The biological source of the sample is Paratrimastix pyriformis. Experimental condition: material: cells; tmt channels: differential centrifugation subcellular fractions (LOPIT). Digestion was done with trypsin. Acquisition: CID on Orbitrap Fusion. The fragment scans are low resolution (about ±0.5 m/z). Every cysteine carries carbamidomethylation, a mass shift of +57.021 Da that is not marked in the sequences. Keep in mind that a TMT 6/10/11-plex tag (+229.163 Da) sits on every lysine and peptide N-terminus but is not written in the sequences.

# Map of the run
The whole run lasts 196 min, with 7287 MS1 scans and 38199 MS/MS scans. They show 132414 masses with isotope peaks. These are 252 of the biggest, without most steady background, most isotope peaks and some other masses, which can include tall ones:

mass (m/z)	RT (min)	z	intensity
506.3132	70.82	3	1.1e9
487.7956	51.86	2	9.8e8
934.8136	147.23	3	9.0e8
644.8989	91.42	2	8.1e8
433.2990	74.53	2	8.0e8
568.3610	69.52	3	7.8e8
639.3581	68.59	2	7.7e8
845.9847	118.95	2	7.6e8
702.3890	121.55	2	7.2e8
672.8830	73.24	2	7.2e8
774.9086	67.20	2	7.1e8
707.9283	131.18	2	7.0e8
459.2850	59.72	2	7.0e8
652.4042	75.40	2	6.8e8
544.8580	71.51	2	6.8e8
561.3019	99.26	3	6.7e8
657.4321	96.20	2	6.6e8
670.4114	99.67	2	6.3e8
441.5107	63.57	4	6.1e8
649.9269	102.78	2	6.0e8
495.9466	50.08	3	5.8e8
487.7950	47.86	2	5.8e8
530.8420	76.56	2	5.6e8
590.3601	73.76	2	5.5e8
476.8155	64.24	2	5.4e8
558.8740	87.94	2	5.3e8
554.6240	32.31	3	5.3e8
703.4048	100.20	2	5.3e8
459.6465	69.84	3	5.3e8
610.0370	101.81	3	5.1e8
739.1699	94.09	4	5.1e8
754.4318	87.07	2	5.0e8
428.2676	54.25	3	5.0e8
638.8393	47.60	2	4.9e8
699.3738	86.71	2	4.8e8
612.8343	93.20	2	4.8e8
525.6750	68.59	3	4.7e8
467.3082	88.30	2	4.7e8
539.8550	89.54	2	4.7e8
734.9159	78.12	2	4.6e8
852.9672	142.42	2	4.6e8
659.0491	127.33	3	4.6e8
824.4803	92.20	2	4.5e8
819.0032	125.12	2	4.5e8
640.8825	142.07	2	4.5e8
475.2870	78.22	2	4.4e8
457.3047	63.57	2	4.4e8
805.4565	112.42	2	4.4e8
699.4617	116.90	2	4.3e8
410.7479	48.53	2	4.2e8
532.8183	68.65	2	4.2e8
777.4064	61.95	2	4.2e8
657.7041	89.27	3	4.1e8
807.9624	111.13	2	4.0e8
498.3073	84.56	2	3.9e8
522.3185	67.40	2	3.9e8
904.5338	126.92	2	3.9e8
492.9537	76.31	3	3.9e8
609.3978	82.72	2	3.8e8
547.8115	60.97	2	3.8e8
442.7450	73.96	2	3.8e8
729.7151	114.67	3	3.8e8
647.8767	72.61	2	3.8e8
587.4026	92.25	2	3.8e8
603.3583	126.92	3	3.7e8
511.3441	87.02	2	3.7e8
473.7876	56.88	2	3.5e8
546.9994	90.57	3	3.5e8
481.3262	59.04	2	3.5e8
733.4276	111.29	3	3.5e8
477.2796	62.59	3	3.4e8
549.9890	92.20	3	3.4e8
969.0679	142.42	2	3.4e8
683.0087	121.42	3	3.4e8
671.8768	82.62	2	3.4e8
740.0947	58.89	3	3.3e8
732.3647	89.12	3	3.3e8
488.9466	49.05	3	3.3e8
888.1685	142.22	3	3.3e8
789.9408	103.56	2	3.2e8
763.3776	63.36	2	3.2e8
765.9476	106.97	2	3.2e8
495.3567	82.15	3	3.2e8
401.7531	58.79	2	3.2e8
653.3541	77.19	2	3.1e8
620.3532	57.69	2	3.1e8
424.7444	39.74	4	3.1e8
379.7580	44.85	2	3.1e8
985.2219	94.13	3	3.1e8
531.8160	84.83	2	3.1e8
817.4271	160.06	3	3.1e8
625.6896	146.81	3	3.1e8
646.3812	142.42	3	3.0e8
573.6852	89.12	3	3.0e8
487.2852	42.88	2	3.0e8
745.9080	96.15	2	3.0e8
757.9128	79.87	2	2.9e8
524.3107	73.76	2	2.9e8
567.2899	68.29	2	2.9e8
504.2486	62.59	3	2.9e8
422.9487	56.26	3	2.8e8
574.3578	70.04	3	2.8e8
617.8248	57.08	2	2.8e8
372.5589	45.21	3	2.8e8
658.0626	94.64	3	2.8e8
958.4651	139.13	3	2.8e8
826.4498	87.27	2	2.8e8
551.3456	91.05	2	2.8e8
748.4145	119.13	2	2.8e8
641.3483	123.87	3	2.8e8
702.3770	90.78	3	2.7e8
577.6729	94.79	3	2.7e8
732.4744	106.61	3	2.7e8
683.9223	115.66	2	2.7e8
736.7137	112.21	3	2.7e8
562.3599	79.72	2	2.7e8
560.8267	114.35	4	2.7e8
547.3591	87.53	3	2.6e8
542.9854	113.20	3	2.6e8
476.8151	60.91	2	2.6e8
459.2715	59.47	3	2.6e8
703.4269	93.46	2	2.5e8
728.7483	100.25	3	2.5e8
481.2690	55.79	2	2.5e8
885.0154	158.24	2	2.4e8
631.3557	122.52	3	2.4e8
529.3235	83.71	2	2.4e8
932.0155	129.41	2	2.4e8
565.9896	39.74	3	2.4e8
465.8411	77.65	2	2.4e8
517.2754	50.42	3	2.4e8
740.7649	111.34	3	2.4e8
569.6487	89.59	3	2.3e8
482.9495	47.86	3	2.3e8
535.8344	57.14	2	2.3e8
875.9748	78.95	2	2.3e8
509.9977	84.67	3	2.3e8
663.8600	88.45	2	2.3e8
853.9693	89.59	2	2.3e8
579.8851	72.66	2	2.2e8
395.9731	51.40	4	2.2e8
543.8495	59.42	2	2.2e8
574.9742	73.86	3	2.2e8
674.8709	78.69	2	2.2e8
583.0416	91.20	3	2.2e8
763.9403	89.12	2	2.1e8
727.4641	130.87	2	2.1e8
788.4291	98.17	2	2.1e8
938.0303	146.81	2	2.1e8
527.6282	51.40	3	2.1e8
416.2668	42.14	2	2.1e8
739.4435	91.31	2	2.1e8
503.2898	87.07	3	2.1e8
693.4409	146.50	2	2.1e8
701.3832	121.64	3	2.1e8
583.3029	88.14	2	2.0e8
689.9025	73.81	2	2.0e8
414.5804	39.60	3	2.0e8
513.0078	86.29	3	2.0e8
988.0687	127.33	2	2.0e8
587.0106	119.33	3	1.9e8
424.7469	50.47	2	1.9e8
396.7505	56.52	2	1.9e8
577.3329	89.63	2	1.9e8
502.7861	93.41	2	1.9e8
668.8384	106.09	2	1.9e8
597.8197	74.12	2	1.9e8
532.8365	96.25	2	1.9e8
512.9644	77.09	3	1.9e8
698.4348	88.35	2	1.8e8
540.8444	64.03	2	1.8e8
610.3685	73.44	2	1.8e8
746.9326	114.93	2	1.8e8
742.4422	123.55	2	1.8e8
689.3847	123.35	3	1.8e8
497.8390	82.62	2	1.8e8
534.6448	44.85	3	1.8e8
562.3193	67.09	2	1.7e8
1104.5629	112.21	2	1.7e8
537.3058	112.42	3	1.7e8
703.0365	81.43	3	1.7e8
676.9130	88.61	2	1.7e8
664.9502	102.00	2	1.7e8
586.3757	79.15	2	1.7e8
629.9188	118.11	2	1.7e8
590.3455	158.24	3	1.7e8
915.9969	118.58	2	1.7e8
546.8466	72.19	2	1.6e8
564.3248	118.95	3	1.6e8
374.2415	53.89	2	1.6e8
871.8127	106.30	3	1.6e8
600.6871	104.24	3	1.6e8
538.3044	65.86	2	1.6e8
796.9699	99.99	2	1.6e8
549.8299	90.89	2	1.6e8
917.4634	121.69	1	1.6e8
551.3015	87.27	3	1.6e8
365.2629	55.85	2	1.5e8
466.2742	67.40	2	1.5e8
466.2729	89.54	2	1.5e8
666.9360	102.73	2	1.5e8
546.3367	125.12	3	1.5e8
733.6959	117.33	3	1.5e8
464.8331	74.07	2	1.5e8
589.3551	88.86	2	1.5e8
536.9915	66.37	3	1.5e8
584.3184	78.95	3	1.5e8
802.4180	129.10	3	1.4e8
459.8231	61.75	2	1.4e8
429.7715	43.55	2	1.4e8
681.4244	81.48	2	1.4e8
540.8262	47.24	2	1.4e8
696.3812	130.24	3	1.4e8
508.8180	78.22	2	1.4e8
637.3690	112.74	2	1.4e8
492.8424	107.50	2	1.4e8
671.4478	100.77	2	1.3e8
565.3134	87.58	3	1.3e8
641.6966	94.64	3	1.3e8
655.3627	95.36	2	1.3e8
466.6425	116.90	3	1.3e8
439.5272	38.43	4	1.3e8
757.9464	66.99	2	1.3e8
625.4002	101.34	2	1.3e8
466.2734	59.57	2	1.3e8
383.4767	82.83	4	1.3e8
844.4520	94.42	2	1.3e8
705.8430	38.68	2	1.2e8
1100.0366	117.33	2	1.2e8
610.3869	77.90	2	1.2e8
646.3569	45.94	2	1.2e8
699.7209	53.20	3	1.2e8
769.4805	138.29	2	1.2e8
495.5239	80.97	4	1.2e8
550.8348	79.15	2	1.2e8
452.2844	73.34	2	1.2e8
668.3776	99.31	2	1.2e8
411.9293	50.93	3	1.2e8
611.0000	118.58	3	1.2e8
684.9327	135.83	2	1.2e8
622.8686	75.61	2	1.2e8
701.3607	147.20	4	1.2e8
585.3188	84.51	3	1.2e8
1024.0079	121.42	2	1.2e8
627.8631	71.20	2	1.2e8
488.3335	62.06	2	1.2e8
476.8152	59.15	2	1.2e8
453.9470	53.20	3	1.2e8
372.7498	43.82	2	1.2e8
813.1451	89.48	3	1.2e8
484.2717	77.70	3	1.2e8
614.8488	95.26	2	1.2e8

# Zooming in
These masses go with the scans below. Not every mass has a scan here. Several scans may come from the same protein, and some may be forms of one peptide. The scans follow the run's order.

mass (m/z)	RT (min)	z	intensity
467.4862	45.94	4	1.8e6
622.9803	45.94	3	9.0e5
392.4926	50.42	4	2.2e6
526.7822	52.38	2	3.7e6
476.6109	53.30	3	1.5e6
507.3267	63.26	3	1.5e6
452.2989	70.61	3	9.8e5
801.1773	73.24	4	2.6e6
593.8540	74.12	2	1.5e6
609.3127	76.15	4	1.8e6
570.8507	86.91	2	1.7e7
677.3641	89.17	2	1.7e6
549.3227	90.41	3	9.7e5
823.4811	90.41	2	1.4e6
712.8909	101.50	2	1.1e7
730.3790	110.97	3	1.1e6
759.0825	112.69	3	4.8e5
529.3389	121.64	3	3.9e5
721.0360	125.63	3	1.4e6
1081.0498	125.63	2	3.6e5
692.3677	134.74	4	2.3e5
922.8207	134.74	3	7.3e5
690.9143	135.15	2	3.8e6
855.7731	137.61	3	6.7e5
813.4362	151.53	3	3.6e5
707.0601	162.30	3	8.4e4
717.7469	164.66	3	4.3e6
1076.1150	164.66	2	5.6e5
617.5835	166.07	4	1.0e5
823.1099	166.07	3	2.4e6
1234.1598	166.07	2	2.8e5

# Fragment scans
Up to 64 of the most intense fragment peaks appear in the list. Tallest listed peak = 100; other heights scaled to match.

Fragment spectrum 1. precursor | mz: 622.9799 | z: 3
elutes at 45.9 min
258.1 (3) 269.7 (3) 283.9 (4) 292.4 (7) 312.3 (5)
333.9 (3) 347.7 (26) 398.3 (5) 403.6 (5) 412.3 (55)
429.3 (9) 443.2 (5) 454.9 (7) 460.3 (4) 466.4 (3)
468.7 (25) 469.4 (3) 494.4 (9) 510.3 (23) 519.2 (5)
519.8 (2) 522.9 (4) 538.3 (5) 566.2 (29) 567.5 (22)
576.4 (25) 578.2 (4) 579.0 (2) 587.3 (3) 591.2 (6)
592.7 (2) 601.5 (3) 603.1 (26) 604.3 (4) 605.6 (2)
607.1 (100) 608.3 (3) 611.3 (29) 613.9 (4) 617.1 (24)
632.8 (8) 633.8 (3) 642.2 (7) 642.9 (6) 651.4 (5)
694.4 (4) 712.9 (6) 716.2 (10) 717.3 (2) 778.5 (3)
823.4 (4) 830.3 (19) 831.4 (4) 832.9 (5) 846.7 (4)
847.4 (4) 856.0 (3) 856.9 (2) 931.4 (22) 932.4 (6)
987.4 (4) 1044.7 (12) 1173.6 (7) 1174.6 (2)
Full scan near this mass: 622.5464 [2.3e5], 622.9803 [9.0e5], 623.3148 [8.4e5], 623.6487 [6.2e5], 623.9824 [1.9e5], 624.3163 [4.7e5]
Best candidate: AQHQELTNICMHR
ID confidence: very strong
Protein: C2H2-type zinc finger transcription factor (PAPYR_2400, A0ABQ8US40)
Peak identities: 312.3 -> y2, 443.2 -> y3, 603.1 -> y4, 716.2 -> y5, 830.3 -> y6, 931.4 -> y7, 466.4 -> y7++, 1173.6 -> y9, 587.3 -> y9++, 651.4 -> y10++, 429.3 -> b2, 566.2 -> b3, 694.4 -> b4, 347.7 -> b4++, 823.4 -> b5, 412.3 -> b5++, 468.7 -> b6++, 519.2 -> b7++, 576.4 -> b8++, 632.8 -> b9++, 712.9 -> b10++, 778.5 -> b11++, 510.3 -> b7-H2O++, 567.5 -> b8-H2O++, 538.3 -> a3, 617.1 -> parent-H2O+++, 604.3 -> y4 isotope, 717.3 -> y5 isotope, 831.4 -> y6 isotope, 932.4 -> y7 isotope, 1174.6 -> y9 isotope

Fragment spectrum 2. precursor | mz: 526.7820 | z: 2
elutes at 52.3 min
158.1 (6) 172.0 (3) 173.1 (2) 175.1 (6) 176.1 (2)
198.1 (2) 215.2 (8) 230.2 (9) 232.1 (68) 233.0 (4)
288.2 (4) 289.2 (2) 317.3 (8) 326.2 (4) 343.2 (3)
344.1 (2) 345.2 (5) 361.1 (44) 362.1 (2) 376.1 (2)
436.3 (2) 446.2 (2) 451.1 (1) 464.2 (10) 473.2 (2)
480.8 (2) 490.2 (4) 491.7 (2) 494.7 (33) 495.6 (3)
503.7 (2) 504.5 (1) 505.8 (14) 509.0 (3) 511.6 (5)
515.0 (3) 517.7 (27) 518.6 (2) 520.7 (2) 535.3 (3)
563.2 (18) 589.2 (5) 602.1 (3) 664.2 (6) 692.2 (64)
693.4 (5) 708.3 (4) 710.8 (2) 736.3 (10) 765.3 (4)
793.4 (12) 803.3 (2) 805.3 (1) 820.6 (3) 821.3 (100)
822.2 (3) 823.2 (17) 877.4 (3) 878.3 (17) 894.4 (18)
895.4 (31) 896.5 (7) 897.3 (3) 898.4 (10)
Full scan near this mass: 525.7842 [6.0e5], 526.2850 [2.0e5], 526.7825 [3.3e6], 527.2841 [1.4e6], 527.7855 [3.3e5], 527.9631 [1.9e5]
Best candidate: SFVEEGR
ID confidence: very strong
Protein: protein disulfide-isomerase (PAPYR_2003, A0ABQ8UVN5)
Peak identities: 175.1 -> y1, 232.1 -> y2, 361.1 -> y3, 490.2 -> y4, 589.2 -> y5, 736.3 -> y6, 317.3 -> b1, 464.2 -> b2, 563.2 -> b3, 692.2 -> b4, 821.3 -> b5, 878.3 -> b6, 158.1 -> y1-NH3, 343.2 -> y3-H2O, 473.2 -> y4-NH3, 446.2 -> b2-H2O, 803.3 -> b5-H2O, 535.3 -> a3, 793.4 -> a5, 517.7 -> parent-H2O++, 362.1 -> y3 isotope, 693.4 -> b4 isotope, 822.2 -> b5 isotope

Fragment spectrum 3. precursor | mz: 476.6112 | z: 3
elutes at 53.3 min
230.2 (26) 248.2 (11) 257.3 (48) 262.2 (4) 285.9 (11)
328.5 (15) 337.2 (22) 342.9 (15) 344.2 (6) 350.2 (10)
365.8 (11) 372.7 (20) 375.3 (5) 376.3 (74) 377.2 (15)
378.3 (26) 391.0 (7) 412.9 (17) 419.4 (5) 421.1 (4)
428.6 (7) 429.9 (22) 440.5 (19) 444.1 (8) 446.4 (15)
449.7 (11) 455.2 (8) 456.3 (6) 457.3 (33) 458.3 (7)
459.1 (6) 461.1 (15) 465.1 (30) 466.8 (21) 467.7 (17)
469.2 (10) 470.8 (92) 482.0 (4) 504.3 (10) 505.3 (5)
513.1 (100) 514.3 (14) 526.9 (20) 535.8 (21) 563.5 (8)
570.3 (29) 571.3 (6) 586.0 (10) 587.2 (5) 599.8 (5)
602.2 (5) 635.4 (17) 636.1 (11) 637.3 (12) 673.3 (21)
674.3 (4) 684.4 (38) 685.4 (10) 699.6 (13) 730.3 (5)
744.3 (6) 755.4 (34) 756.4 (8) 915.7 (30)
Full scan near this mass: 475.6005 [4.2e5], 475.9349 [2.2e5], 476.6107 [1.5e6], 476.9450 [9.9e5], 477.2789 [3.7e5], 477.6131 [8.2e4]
Best candidate: NLINACHK
ID confidence: very strong
Protein: alpha-amylase (PAPYR_9647, A0ABQ8U9J2)
Peak identities: 376.3 -> y1, 513.1 -> y2, 257.3 -> y2++, 673.3 -> y3, 337.2 -> y3++, 744.3 -> y4, 372.7 -> y4++, 429.9 -> y5++, 344.2 -> b1, 457.3 -> b2, 570.3 -> b3, 684.4 -> b4, 342.9 -> b4++, 755.4 -> b5, 378.3 -> b5++, 526.9 -> b7++, 470.8 -> parent-H2O+++, 377.2 -> y1 isotope, 514.3 -> y2 isotope, 571.3 -> b3 isotope, 674.3 -> y3 isotope, 685.4 -> b4 isotope, 756.4 -> b5 isotope

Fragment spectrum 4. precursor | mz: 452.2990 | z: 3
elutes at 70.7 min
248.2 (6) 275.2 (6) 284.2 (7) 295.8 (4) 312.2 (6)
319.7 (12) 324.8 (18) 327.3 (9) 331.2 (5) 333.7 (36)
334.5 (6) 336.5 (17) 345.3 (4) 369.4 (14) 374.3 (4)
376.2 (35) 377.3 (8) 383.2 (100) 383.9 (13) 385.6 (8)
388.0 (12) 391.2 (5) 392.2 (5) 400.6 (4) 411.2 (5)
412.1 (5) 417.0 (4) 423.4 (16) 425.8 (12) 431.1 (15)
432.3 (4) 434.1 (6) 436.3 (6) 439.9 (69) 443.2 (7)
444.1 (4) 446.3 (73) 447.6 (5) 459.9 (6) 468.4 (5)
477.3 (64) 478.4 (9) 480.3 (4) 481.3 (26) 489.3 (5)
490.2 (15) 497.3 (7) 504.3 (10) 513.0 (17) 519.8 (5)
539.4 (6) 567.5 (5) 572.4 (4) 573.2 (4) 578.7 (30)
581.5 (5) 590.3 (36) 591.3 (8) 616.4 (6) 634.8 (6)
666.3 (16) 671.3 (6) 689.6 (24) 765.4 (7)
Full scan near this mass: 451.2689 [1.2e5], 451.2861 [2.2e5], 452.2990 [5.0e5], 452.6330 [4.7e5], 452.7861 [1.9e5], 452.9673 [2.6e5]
Best candidate: LHSVVLTK
ID confidence: very strong
Protein: WD-repeat protein (PAPYR_6854, A0ABQ8UGU7)
Peak identities: 376.2 -> y1, 477.3 -> y2, 590.3 -> y3, 345.3 -> y4++, 480.3 -> b2, 666.3 -> b4, 333.7 -> b4++, 765.4 -> b5, 383.2 -> b5++, 439.9 -> b6++, 490.2 -> b7++, 572.4 -> y3-H2O, 324.8 -> b4-H2O++, 481.3 -> b7-H2O++, 446.3 -> parent-H2O+++, 377.3 -> y1 isotope, 478.4 -> y2 isotope, 591.3 -> y3 isotope

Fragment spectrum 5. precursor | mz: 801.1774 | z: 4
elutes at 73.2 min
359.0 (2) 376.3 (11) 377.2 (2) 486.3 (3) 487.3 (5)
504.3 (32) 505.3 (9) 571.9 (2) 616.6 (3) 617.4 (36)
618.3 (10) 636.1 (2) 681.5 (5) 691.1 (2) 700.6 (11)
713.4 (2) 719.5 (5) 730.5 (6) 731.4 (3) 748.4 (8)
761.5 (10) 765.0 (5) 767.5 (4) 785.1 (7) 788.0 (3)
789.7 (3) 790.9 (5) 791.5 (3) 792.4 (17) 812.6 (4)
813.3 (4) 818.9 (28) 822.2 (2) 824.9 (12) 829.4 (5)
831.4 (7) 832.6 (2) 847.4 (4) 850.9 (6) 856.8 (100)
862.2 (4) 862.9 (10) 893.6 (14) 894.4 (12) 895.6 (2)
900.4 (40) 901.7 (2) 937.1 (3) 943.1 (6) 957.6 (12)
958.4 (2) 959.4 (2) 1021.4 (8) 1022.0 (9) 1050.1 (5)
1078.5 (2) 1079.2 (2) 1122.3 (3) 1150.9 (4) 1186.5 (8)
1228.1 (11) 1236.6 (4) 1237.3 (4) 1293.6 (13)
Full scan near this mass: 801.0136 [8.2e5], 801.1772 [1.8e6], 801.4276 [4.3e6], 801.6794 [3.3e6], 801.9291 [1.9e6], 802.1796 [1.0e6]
Best candidate: EKPAEEQEEEQQQGGSGATLIQK
ID confidence: very strong
Protein: DNA repair protein RAD51 homolog (PAPYR_4332, A0ABQ8UNL1)
Peak identities: 376.3 -> y1, 504.3 -> y2, 617.4 -> y3, 730.5 -> y4, 831.4 -> y5, 893.6 -> b11++, 1050.1 -> b14++, 1078.5 -> b15++, 1236.6 -> b19++, 1293.6 -> b20++, 486.3 -> y2-H2O, 487.3 -> y2-NH3, 700.6 -> b8++ or y12-NH3++, 957.6 -> b12++ or y16-H2O++, 1228.1 -> b19-NH3++ or b19-H2O++, 377.2 -> y1 isotope, 505.3 -> y2 isotope, 618.3 -> y3 isotope, 731.4 -> y4 isotope, 832.6 -> y5 isotope

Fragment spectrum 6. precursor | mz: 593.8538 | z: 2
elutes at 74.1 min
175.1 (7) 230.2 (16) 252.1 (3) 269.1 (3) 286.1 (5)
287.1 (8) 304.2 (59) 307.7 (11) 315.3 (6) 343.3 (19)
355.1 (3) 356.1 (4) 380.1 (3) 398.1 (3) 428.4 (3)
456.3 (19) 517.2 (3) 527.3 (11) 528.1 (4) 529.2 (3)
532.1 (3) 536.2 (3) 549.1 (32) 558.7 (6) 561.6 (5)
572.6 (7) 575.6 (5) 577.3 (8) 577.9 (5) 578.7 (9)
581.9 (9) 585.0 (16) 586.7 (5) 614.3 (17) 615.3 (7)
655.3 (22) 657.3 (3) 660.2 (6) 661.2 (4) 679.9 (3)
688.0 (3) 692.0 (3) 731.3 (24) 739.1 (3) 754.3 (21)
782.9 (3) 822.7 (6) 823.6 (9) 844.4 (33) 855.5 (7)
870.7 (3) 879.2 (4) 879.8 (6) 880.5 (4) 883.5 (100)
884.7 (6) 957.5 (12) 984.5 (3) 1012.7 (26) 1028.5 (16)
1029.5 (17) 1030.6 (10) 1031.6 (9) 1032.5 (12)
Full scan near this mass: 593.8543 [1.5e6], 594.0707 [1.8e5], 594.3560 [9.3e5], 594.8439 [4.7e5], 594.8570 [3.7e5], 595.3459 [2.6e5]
Best candidate: LIAQVEER
ID confidence: very strong
Protein: C2H2-type zinc finger transcription factor (PAPYR_2400, A0ABQ8US40)
Peak identities: 175.1 -> y1, 304.2 -> y2, 660.2 -> y5, 731.3 -> y6, 844.4 -> y7, 343.3 -> b1, 456.3 -> b2, 527.3 -> b3, 655.3 -> b4, 754.3 -> b5, 883.5 -> b6, 286.1 -> y2-H2O, 287.1 -> y2-NH3, 315.3 -> a1, 428.4 -> a2, 855.5 -> a6, 984.5 -> a7, 585.0 -> parent-H2O++, 884.7 -> b6 isotope

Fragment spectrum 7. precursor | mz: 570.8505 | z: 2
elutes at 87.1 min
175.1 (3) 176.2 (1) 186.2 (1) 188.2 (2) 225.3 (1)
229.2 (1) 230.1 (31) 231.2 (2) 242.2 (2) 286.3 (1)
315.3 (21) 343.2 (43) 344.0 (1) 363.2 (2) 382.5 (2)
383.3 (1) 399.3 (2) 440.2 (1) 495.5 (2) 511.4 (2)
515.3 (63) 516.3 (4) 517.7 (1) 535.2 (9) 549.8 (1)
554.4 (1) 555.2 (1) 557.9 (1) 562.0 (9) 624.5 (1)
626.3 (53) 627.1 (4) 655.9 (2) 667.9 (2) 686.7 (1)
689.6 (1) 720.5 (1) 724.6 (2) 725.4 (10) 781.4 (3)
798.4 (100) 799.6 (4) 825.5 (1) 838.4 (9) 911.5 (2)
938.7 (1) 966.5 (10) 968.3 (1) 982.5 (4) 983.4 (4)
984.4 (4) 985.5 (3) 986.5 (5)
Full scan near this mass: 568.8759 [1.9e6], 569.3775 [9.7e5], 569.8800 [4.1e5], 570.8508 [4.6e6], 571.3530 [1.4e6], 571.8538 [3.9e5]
Best candidate: IPADVLQR
ID confidence: very strong
Protein: Vault protein inter-alpha-trypsin domain (PAPYR_5583, A0ABQ8ULP1)
Peak identities: 175.1 -> y1, 515.3 -> y4, 798.4 -> y7, 343.2 -> b1, 511.4 -> b3, 626.3 -> b4, 725.4 -> b5, 838.4 -> b6, 966.5 -> b7, 781.4 -> y7-NH3, 315.3 -> a1, 562.0 -> parent-H2O++, 516.3 -> y4 isotope

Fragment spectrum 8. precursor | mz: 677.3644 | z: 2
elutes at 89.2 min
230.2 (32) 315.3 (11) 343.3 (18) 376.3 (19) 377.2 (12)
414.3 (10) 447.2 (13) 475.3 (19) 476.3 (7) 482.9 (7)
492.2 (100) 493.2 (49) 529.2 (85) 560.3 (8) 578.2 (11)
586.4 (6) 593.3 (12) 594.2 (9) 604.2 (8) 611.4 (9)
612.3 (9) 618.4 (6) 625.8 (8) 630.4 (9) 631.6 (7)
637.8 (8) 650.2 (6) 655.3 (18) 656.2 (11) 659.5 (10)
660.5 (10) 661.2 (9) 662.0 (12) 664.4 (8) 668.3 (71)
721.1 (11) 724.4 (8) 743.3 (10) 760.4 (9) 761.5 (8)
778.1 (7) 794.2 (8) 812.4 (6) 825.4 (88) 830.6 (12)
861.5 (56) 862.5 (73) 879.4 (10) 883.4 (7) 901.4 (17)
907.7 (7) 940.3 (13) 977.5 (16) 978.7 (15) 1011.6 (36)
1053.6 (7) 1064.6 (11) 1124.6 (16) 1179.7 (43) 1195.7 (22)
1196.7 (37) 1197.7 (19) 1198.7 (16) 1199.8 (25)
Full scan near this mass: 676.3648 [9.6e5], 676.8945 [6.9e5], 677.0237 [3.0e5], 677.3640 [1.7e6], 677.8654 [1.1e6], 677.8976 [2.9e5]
Best candidate: IADTLSAYDR
ID confidence: very strong
Protein: alpha-amylase (PAPYR_9647, A0ABQ8U9J2)
Peak identities: 611.4 -> y5, 724.4 -> y6, 825.4 -> y7, 940.3 -> y8, 1011.6 -> y9, 343.3 -> b1, 414.3 -> b2, 529.2 -> b3, 630.4 -> b4, 743.3 -> b5, 830.6 -> b6, 901.4 -> b7, 1064.6 -> b8, 1179.7 -> b9, 593.3 -> y5-H2O, 812.4 -> b6-H2O, 883.4 -> b7-H2O, 315.3 -> a1, 668.3 -> parent-H2O++

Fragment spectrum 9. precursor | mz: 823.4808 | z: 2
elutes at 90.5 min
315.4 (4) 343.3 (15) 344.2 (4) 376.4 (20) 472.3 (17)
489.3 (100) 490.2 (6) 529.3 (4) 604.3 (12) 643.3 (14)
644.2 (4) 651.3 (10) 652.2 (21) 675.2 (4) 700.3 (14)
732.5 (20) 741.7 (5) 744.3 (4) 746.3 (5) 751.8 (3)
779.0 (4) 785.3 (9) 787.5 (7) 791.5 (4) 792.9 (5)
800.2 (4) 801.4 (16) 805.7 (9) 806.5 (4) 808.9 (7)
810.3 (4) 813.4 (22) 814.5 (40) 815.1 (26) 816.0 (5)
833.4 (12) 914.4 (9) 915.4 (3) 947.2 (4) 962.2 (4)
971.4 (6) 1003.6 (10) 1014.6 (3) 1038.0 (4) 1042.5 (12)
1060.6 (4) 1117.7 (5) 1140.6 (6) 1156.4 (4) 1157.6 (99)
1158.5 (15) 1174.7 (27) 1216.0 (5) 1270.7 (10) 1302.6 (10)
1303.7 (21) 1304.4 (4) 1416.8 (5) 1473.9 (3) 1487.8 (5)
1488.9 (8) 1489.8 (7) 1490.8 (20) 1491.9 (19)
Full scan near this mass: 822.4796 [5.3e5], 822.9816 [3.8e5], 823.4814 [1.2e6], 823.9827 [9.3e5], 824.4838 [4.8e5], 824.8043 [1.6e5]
Best candidate: LEGNGITGADIK
ID confidence: very strong
Protein: DNA repair protein RAD51 homolog (PAPYR_4332, A0ABQ8UNL1)
Peak identities: 376.4 -> y1, 489.3 -> y2, 604.3 -> y3, 732.5 -> y5, 833.4 -> y6, 1003.6 -> y8, 1117.7 -> y9, 1174.7 -> y10, 1303.7 -> y11, 343.3 -> b1, 472.3 -> b2, 529.3 -> b3, 643.3 -> b4, 700.3 -> b5, 813.4 -> b6, 914.4 -> b7, 1042.5 -> b9, 1157.6 -> b10, 1270.7 -> b11, 1140.6 -> b10-NH3, 315.4 -> a1, 1014.6 -> a9, 814.5 -> parent-H2O++, 490.2 -> y2 isotope, 644.2 -> b4 isotope, 915.4 -> b7 isotope, 1158.5 -> b10 isotope

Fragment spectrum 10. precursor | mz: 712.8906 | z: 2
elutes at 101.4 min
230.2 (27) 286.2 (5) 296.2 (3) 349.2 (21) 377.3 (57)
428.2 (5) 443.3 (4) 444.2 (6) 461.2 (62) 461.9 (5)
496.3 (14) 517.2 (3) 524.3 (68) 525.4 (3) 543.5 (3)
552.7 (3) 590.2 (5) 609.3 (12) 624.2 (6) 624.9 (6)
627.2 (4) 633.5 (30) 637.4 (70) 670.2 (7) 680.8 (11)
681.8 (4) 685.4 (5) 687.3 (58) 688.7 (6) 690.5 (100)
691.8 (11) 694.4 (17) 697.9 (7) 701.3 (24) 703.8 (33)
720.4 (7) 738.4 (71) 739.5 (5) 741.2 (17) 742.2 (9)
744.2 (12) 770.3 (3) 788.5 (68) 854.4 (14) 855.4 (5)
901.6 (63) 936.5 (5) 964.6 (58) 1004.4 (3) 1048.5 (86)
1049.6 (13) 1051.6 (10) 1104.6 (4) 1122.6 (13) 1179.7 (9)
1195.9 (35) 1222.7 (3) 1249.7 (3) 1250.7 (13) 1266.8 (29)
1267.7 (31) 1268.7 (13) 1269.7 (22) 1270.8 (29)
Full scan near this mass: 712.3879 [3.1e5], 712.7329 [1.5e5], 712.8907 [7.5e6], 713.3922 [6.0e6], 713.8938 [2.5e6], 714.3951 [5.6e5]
Best candidate: FFITPESAGAR
ID confidence: very strong
Protein: C2H2-type zinc finger transcription factor (PAPYR_2400, A0ABQ8US40)
Peak identities: 461.2 -> y5, 590.2 -> y6, 687.3 -> y7, 788.5 -> y8, 901.6 -> y9, 1048.5 -> y10, 377.3 -> b1, 524.3 -> b2, 637.4 -> b3, 738.4 -> b4, 964.6 -> b6, 1051.6 -> b7, 1122.6 -> b8, 1179.7 -> b9, 1250.7 -> b10, 286.2 -> y3-NH3, 443.3 -> y5-H2O, 444.2 -> y5-NH3, 670.2 -> y7-NH3, 770.3 -> y8-H2O, 720.4 -> b4-H2O, 1104.6 -> b8-H2O, 349.2 -> a1, 496.3 -> a2, 609.3 -> a3, 936.5 -> a6, 1222.7 -> a10, 703.8 -> parent-H2O++, 525.4 -> b2 isotope, 739.5 -> b4 isotope, 1049.6 -> y10 isotope

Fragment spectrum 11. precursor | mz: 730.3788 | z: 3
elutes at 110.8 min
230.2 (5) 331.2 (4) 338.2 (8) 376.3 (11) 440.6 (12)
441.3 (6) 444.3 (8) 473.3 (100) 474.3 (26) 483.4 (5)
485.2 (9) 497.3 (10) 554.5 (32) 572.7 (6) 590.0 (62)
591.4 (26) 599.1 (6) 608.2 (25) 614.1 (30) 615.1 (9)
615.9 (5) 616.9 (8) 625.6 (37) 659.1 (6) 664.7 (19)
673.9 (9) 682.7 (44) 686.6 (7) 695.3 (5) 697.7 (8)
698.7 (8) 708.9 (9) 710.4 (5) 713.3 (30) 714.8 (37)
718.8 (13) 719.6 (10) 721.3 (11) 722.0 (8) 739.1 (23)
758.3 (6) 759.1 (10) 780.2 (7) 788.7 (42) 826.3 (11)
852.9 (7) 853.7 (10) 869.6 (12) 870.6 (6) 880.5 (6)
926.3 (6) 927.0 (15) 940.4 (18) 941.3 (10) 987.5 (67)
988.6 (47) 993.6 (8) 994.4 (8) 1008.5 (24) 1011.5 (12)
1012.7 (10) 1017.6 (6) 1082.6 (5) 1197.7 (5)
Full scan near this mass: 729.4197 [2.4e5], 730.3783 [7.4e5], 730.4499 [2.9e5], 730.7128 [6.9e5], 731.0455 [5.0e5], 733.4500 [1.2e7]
Best candidate: HGLVDEINAANLVEM(ox)YR
ID confidence: very strong
Protein: protein disulfide-isomerase (PAPYR_2003, A0ABQ8UVN5)
Peak identities: 338.2 -> y2, 485.2 -> y3, 614.1 -> y4, 713.3 -> y5, 826.3 -> y6, 940.4 -> y7, 1011.5 -> y8, 1082.6 -> y9, 376.3 -> b5++, 880.5 -> b6, 440.6 -> b6++, 993.6 -> b7, 554.5 -> b8++, 590.0 -> b9++, 625.6 -> b10++, 682.7 -> b11++, 739.1 -> b12++, 788.7 -> b13++, 852.9 -> b14++, 1008.5 -> b16++, 695.3 -> y5-H2O, 994.4 -> y8-NH3, 497.3 -> b7++ or y8-H2O++, 615.1 -> y4 isotope, 941.3 -> y7 isotope

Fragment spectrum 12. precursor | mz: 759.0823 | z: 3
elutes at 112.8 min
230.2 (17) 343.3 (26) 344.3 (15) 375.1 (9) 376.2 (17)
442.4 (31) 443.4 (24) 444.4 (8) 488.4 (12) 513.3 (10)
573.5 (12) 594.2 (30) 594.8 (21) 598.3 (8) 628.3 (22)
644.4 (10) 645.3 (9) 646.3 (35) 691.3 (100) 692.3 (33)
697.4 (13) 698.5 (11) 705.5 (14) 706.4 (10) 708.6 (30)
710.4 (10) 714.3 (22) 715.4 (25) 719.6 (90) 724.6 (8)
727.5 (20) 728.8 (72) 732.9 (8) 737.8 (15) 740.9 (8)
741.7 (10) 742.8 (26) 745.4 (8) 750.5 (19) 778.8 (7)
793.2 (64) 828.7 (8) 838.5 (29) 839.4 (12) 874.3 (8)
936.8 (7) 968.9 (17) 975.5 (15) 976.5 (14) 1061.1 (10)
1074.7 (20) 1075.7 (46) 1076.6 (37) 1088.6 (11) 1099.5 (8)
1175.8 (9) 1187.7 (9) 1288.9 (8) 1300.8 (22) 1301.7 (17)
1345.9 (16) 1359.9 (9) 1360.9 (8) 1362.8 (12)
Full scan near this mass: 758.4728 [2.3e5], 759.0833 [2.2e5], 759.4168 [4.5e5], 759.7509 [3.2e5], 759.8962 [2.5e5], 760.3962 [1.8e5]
Best candidate: VAENAPYNVLHFPSMK
ID confidence: very strong
Protein: protein disulfide-isomerase (PAPYR_2003, A0ABQ8UVN5)
Peak identities: 376.2 -> y1, 691.3 -> y4, 838.5 -> y5, 975.5 -> y6, 488.4 -> y6++, 732.9 -> y10++, 874.3 -> y13++, 714.3 -> b5, 1300.8 -> b10, 719.6 -> b11++, 793.2 -> b12++, 697.4 -> b5-NH3, 710.4 -> b11-H2O++, 1088.6 -> y7 or b8, 1187.7 -> y8 or b9, 692.3 -> y4 isotope, 839.4 -> y5 isotope

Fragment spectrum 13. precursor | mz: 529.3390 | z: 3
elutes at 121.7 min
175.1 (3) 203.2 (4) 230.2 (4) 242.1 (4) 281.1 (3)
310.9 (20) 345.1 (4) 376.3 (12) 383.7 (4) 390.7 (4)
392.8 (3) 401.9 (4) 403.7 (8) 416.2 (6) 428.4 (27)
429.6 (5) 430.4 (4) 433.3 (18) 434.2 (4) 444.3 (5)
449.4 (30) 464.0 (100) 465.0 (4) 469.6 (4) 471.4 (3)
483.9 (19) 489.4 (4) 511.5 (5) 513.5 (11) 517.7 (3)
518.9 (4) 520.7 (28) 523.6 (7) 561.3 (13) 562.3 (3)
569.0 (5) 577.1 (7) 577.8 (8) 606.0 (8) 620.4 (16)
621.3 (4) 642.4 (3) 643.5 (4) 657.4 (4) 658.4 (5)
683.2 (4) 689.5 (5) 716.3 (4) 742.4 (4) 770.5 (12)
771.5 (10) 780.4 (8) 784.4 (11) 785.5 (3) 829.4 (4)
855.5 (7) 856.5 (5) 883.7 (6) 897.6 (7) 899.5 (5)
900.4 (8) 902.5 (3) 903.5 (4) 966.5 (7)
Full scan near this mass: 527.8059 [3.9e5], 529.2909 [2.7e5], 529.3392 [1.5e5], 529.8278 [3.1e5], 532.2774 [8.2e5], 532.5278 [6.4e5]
Best candidate: QLLSLLQQGK
ID confidence: very strong
Protein: C2H2-type zinc finger transcription factor (PAPYR_2400, A0ABQ8US40)
Peak identities: 376.3 -> y1, 433.3 -> y2, 561.3 -> y3, 689.5 -> y4, 401.9 -> y5++, 471.4 -> b2, 784.4 -> b5, 897.6 -> b6, 449.4 -> b6++, 513.5 -> b7++, 434.2 -> y2 isotope, 562.3 -> y3 isotope

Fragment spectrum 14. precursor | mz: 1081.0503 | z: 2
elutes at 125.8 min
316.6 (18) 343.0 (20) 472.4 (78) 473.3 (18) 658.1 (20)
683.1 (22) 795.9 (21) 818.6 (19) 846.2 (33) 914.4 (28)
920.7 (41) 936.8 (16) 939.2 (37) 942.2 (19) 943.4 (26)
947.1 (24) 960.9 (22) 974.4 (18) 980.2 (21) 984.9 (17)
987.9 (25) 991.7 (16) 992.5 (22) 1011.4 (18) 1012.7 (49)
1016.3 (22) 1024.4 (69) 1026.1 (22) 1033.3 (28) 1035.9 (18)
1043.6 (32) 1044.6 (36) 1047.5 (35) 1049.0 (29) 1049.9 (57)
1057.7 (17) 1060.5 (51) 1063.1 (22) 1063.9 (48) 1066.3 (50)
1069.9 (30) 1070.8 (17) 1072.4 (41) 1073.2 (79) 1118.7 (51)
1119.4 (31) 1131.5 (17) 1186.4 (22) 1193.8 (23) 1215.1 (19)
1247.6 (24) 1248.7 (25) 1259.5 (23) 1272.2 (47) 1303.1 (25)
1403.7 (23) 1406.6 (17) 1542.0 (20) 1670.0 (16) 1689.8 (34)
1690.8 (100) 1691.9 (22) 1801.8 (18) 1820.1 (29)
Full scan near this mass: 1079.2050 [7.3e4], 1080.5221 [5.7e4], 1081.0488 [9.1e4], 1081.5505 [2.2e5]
Best candidate: IEPNCAEAQNFLEQLR
ID confidence: strong
Protein: Tetratricopeptide repeat protein 5 (PAPYR_3771, A0ABQ8URR5)
Peak identities: 1047.5 -> y8, 1118.7 -> y9, 1247.6 -> y10, 1689.8 -> y14, 472.4 -> b2, 914.4 -> b6, 1043.6 -> b7, 1801.8 -> y15-NH3, 1072.4 -> parent-H2O++, 473.3 -> b2 isotope

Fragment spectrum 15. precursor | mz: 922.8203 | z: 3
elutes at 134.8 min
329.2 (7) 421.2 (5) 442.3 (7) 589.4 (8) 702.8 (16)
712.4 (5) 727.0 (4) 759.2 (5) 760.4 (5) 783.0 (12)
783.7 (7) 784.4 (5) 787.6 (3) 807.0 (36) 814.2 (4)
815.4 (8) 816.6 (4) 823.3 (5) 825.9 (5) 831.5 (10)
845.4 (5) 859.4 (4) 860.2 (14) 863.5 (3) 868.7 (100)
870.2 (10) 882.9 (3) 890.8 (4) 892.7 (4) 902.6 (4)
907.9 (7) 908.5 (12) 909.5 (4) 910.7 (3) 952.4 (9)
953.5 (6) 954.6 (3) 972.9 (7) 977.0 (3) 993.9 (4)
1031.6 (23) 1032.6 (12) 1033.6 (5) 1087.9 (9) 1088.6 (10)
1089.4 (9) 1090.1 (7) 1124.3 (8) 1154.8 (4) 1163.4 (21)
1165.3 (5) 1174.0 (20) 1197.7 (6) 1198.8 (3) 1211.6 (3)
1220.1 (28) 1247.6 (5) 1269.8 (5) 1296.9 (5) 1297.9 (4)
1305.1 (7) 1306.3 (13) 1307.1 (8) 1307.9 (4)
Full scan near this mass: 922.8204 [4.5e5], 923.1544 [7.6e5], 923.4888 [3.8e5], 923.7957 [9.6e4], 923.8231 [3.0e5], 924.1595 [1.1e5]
Best candidate: VIFLLTDGQVNNRDECIEFVR
ID confidence: very strong
Protein: Vault protein inter-alpha-trypsin domain (PAPYR_5583, A0ABQ8ULP1)
Peak identities: 421.2 -> y3, 823.3 -> y6, 952.4 -> y7, 868.7 -> y14++, 1163.4 -> y19++, 329.2 -> b1, 442.3 -> b2, 589.4 -> b3, 1031.6 -> b7, 1088.6 -> b8, 907.9 -> b14++, 1174.0 -> b18++, 953.5 -> y7 isotope, 1032.6 -> b7 isotope

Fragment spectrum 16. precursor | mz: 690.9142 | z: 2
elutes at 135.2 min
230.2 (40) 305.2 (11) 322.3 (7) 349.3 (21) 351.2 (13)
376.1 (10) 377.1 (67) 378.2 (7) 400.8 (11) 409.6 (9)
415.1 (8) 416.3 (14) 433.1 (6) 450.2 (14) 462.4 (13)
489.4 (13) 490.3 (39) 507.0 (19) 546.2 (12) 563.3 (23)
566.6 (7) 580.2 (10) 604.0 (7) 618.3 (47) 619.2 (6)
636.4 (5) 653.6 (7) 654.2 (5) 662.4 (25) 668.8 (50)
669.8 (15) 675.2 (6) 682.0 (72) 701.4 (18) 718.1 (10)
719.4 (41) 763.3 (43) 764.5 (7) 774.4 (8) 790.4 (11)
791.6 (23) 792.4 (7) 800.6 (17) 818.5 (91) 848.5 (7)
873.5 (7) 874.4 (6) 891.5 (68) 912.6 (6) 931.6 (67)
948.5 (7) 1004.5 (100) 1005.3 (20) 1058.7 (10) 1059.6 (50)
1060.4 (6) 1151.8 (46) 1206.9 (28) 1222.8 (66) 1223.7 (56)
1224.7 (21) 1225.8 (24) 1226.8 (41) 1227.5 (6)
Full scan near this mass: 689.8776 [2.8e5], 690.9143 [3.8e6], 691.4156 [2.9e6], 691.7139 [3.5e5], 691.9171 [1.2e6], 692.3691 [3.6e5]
Best candidate: FLQTVLQFR
ID confidence: very strong
Protein: alpha-amylase (PAPYR_9647, A0ABQ8U9J2)
Peak identities: 322.3 -> y2, 450.2 -> y3, 563.3 -> y4, 662.4 -> y5, 763.3 -> y6, 891.5 -> y7, 1004.5 -> y8, 377.1 -> b1, 490.3 -> b2, 618.3 -> b3, 719.4 -> b4, 818.5 -> b5, 931.6 -> b6, 1059.6 -> b7, 546.2 -> y4-NH3, 873.5 -> y7-H2O, 701.4 -> b4-H2O, 349.3 -> a1, 462.4 -> a2, 790.4 -> a5, 682.0 -> parent-H2O++, 378.2 -> b1 isotope, 619.2 -> b3 isotope, 764.5 -> y6 isotope, 1060.4 -> b7 isotope

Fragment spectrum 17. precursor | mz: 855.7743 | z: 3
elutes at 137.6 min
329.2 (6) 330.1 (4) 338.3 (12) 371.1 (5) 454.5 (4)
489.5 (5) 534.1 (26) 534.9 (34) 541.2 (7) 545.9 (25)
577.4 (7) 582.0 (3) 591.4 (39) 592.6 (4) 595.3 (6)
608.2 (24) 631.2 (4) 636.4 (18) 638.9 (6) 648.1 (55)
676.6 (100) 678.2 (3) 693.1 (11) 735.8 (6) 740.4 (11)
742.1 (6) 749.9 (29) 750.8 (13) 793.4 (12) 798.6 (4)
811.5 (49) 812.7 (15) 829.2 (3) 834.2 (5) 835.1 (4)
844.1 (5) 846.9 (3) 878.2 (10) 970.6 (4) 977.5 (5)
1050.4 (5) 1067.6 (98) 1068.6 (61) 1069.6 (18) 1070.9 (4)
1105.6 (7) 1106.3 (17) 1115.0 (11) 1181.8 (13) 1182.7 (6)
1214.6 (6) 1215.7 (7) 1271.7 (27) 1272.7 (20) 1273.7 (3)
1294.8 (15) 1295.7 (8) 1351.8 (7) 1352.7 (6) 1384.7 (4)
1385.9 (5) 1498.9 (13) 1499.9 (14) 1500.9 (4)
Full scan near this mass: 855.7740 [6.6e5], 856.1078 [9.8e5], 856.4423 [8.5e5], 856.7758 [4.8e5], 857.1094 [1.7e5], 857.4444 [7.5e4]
Best candidate: VPQADAPCIIGFPIDM(ox)GTVYR
ID confidence: very strong
Protein: protein disulfide-isomerase (PAPYR_2003, A0ABQ8UVN5)
Peak identities: 338.3 -> y2, 595.3 -> y5, 970.6 -> y8, 1067.6 -> y9, 1214.6 -> y10, 608.2 -> y10++, 1271.7 -> y11, 636.4 -> y11++, 1384.7 -> y12, 693.1 -> y12++, 878.2 -> y15++, 1070.9 -> y19++, 329.2 -> b1, 740.4 -> b5, 811.5 -> b6, 1181.8 -> b9, 591.4 -> b9++, 1294.8 -> b10, 648.1 -> b10++, 1351.8 -> b11, 676.6 -> b11++, 1498.9 -> b12, 798.6 -> b13++, 1115.0 -> b19++, 577.4 -> y5-H2O, 793.4 -> b6-H2O, 638.9 -> b10-H2O++, 1182.7 -> b9 isotope, 1272.7 -> y11 isotope, 1295.7 -> b10 isotope, 1352.7 -> b11 isotope, 1499.9 -> b12 isotope

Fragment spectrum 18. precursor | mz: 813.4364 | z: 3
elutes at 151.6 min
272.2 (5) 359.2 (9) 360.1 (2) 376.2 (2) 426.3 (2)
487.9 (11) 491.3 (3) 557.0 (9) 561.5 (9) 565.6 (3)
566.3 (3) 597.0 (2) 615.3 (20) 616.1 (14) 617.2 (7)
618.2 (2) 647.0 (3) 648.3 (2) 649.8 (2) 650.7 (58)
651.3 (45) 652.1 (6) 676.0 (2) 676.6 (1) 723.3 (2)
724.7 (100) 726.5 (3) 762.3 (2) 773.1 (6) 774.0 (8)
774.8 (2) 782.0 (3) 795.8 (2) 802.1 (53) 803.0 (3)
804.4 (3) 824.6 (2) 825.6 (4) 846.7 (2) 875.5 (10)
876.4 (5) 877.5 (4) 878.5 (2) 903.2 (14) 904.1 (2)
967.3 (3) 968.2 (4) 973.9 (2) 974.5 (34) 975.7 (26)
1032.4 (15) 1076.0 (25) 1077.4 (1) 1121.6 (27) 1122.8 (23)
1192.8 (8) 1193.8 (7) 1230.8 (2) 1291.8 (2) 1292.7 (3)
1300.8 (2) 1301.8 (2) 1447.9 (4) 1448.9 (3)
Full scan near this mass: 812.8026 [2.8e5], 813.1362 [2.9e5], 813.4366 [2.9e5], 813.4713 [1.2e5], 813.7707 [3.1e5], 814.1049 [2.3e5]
Best candidate: unidentified

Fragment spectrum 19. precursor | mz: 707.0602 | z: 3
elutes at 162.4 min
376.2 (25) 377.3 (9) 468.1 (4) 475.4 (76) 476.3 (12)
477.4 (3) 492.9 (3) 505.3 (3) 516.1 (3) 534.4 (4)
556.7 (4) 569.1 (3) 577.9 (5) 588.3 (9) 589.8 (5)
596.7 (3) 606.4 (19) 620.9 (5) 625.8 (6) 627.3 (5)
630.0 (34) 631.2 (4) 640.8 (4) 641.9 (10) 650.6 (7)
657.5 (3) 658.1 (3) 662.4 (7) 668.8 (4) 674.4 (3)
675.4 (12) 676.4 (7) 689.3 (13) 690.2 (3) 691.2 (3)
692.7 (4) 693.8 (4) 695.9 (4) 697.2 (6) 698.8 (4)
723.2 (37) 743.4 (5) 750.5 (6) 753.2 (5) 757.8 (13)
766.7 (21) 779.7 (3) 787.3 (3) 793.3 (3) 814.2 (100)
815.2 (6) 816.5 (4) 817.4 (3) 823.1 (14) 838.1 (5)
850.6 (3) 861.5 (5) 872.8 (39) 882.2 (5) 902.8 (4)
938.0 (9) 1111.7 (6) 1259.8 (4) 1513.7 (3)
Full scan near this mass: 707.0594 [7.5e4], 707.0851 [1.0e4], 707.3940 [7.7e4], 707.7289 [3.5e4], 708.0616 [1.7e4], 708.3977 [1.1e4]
Best candidate: FVDTSFGQFWSIVK
ID confidence: very strong
Protein: protein disulfide-isomerase (PAPYR_2003, A0ABQ8UVN5)
Peak identities: 376.2 -> y1, 475.4 -> y2, 588.3 -> y3, 675.4 -> y4, 861.5 -> y5, 569.1 -> y7++, 1111.7 -> b8, 630.0 -> b9++, 723.2 -> b10++, 766.7 -> b11++, 823.1 -> b12++, 872.8 -> b13++, 657.5 -> y4-H2O, 674.4 -> b4-H2O, 1513.7 -> b11-H2O, 814.2 -> b12-H2O++, 757.8 -> b11-H2O++ or b11-NH3++, 676.4 -> y4 isotope

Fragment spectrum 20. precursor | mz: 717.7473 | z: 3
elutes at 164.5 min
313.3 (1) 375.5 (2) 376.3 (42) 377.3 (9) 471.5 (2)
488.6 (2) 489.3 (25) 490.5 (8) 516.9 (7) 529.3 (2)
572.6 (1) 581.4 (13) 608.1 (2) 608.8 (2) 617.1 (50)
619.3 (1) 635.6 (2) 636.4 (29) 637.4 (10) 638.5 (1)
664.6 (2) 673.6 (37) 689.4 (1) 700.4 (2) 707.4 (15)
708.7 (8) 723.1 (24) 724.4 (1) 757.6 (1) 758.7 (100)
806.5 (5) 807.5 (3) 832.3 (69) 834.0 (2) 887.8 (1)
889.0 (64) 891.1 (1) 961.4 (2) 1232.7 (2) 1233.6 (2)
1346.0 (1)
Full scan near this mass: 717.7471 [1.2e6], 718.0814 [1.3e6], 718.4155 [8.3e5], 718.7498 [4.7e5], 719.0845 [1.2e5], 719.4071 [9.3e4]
Best candidate: DIAGGGFNAEALVAFLK
ID confidence: very strong
Protein: protein disulfide-isomerase (PAPYR_2003, A0ABQ8UVN5)
Peak identities: 376.3 -> y1, 489.3 -> y2, 636.4 -> y3, 707.4 -> y4, 806.5 -> y5, 529.3 -> b3, 700.4 -> b6, 516.9 -> b9++, 581.4 -> b10++, 1232.7 -> b11, 617.1 -> b11++, 673.6 -> b12++, 723.1 -> b13++, 758.7 -> b14++, 832.3 -> b15++, 889.0 -> b16++, 377.3 -> y1 isotope, 490.5 -> y2 isotope, 637.4 -> y3 isotope, 807.5 -> y5 isotope, 1233.6 -> b11 isotope

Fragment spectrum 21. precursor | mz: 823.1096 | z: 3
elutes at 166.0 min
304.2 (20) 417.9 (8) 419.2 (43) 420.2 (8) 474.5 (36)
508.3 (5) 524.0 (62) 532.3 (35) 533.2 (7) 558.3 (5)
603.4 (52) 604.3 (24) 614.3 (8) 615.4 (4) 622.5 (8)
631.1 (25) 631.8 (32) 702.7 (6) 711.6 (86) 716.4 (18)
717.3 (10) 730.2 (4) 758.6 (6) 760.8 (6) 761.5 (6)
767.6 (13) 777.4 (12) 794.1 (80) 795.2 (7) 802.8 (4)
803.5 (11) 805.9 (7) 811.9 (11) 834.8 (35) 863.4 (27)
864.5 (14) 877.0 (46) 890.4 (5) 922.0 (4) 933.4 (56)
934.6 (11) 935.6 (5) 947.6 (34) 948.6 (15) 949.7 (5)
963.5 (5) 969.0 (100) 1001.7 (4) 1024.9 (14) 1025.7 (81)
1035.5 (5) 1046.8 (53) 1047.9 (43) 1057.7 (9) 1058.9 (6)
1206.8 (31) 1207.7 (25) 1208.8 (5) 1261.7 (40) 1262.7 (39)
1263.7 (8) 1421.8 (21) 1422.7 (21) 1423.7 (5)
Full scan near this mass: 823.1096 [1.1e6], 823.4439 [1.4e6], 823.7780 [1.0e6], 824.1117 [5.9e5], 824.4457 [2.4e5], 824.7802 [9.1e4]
Best candidate: LSLAYGLVCPETAFLAIDER
ID confidence: very strong
Protein: Vault protein inter-alpha-trypsin domain (PAPYR_5583, A0ABQ8ULP1)
Peak identities: 304.2 -> y2, 419.2 -> y3, 532.3 -> y4, 603.4 -> y5, 716.4 -> y6, 863.4 -> y7, 1035.5 -> y9, 1261.7 -> y11, 631.8 -> y11++, 1421.8 -> y12, 711.6 -> y12++, 760.8 -> y13++, 614.3 -> b4, 777.4 -> b5, 417.9 -> b6++, 947.6 -> b7, 1046.8 -> b8, 1206.8 -> b9, 767.6 -> b12++, 933.4 -> b15++, 969.0 -> b16++, 1024.9 -> b17++, 622.5 -> y11-H2O++, 758.6 -> b12-H2O++, 794.1 -> b13-H2O++, 420.2 -> y3 isotope, 533.2 -> y4 isotope, 604.3 -> y5 isotope, 615.4 -> b4 isotope, 717.3 -> y6 isotope, 864.5 -> y7 isotope, 948.6 -> b7 isotope, 1047.9 -> b8 isotope, 1207.7 -> b9 isotope, 1262.7 -> y11 isotope, 1422.7 -> y12 isotope

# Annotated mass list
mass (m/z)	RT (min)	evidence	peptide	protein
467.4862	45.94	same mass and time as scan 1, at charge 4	AQHQELTNICMHR	C2H2-type zinc finger transcription factor (A0ABQ8US40)
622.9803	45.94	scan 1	AQHQELTNICMHR	C2H2-type zinc finger transcription factor (A0ABQ8US40)
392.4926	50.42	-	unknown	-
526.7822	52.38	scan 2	SFVEEGR	protein disulfide-isomerase (A0ABQ8UVN5)
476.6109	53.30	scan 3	NLINACHK	alpha-amylase (A0ABQ8U9J2)
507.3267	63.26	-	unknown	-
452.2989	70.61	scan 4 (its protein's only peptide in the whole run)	LHSVVLTK	WD-repeat protein (A0ABQ8UGU7) (rests on one peptide)
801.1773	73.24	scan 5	EKPAEEQEEEQQQGGSGATLIQK	DNA repair protein RAD51 homolog (A0ABQ8UNL1)
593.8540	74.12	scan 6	LIAQVEER	C2H2-type zinc finger transcription factor (A0ABQ8US40)
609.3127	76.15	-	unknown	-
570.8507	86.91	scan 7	IPADVLQR	Vault protein inter-alpha-trypsin domain (A0ABQ8ULP1)
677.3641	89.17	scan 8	IADTLSAYDR	alpha-amylase (A0ABQ8U9J2)
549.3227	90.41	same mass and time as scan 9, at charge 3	LEGNGITGADIK	DNA repair protein RAD51 homolog (A0ABQ8UNL1)
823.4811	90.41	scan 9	LEGNGITGADIK	DNA repair protein RAD51 homolog (A0ABQ8UNL1)
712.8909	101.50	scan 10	FFITPESAGAR	C2H2-type zinc finger transcription factor (A0ABQ8US40)
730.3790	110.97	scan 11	HGLVDEINAANLVEM(ox)YR	protein disulfide-isomerase (A0ABQ8UVN5)
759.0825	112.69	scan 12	VAENAPYNVLHFPSMK	protein disulfide-isomerase (A0ABQ8UVN5)
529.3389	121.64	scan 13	QLLSLLQQGK	C2H2-type zinc finger transcription factor (A0ABQ8US40)
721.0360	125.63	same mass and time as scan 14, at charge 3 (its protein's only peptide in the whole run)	IEPNCAEAQNFLEQLR	Tetratricopeptide repeat protein 5 (A0ABQ8URR5) (rests on one peptide)
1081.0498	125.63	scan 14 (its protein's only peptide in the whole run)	IEPNCAEAQNFLEQLR	Tetratricopeptide repeat protein 5 (A0ABQ8URR5) (rests on one peptide)
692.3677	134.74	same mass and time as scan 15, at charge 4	VIFLLTDGQVNNRDECIEFVR	Vault protein inter-alpha-trypsin domain (A0ABQ8ULP1)
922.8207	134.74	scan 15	VIFLLTDGQVNNRDECIEFVR	Vault protein inter-alpha-trypsin domain (A0ABQ8ULP1)
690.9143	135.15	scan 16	FLQTVLQFR	alpha-amylase (A0ABQ8U9J2)
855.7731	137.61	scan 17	VPQADAPCIIGFPIDM(ox)GTVYR	protein disulfide-isomerase (A0ABQ8UVN5)
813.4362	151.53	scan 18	unknown	-
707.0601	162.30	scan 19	FVDTSFGQFWSIVK	protein disulfide-isomerase (A0ABQ8UVN5)
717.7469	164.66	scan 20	DIAGGGFNAEALVAFLK	protein disulfide-isomerase (A0ABQ8UVN5)
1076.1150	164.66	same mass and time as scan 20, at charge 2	DIAGGGFNAEALVAFLK	protein disulfide-isomerase (A0ABQ8UVN5)
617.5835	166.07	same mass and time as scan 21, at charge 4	LSLAYGLVCPETAFLAIDER	Vault protein inter-alpha-trypsin domain (A0ABQ8ULP1)
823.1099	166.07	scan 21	LSLAYGLVCPETAFLAIDER	Vault protein inter-alpha-trypsin domain (A0ABQ8ULP1)
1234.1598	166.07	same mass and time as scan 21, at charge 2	LSLAYGLVCPETAFLAIDER	Vault protein inter-alpha-trypsin domain (A0ABQ8ULP1)

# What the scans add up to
- Scans 1, 6, 10 and 13: 4 peptides of C2H2-type zinc finger transcription factor (PAPYR_2400, A0ABQ8US40). These scans cover residues 87-104, 235-247 and 254-264 of its 653 residues.
- Scans 2, 11, 12, 17, 19 and 20: 6 peptides of protein disulfide-isomerase (PAPYR_2003, A0ABQ8UVN5). These scans cover residues 107-122, 131-147, 228-244, 297-331 and 492-498 of its 505 residues.
- Scans 3, 8 and 16: 3 peptides of alpha-amylase (PAPYR_9647, A0ABQ8U9J2). These scans cover residues 115-122, 277-286 and 366-374 of its 468 residues.
- Scans 5 and 9: 2 peptides of DNA repair protein RAD51 homolog (PAPYR_4332, A0ABQ8UNL1). These scans cover residues 41-75 of its 375 residues.
- Scans 7, 15 and 21: 3 peptides of Vault protein inter-alpha-trypsin domain (PAPYR_5583, A0ABQ8ULP1). These scans cover residues 170-177, 372-392 and 512-531 of its 975 residues.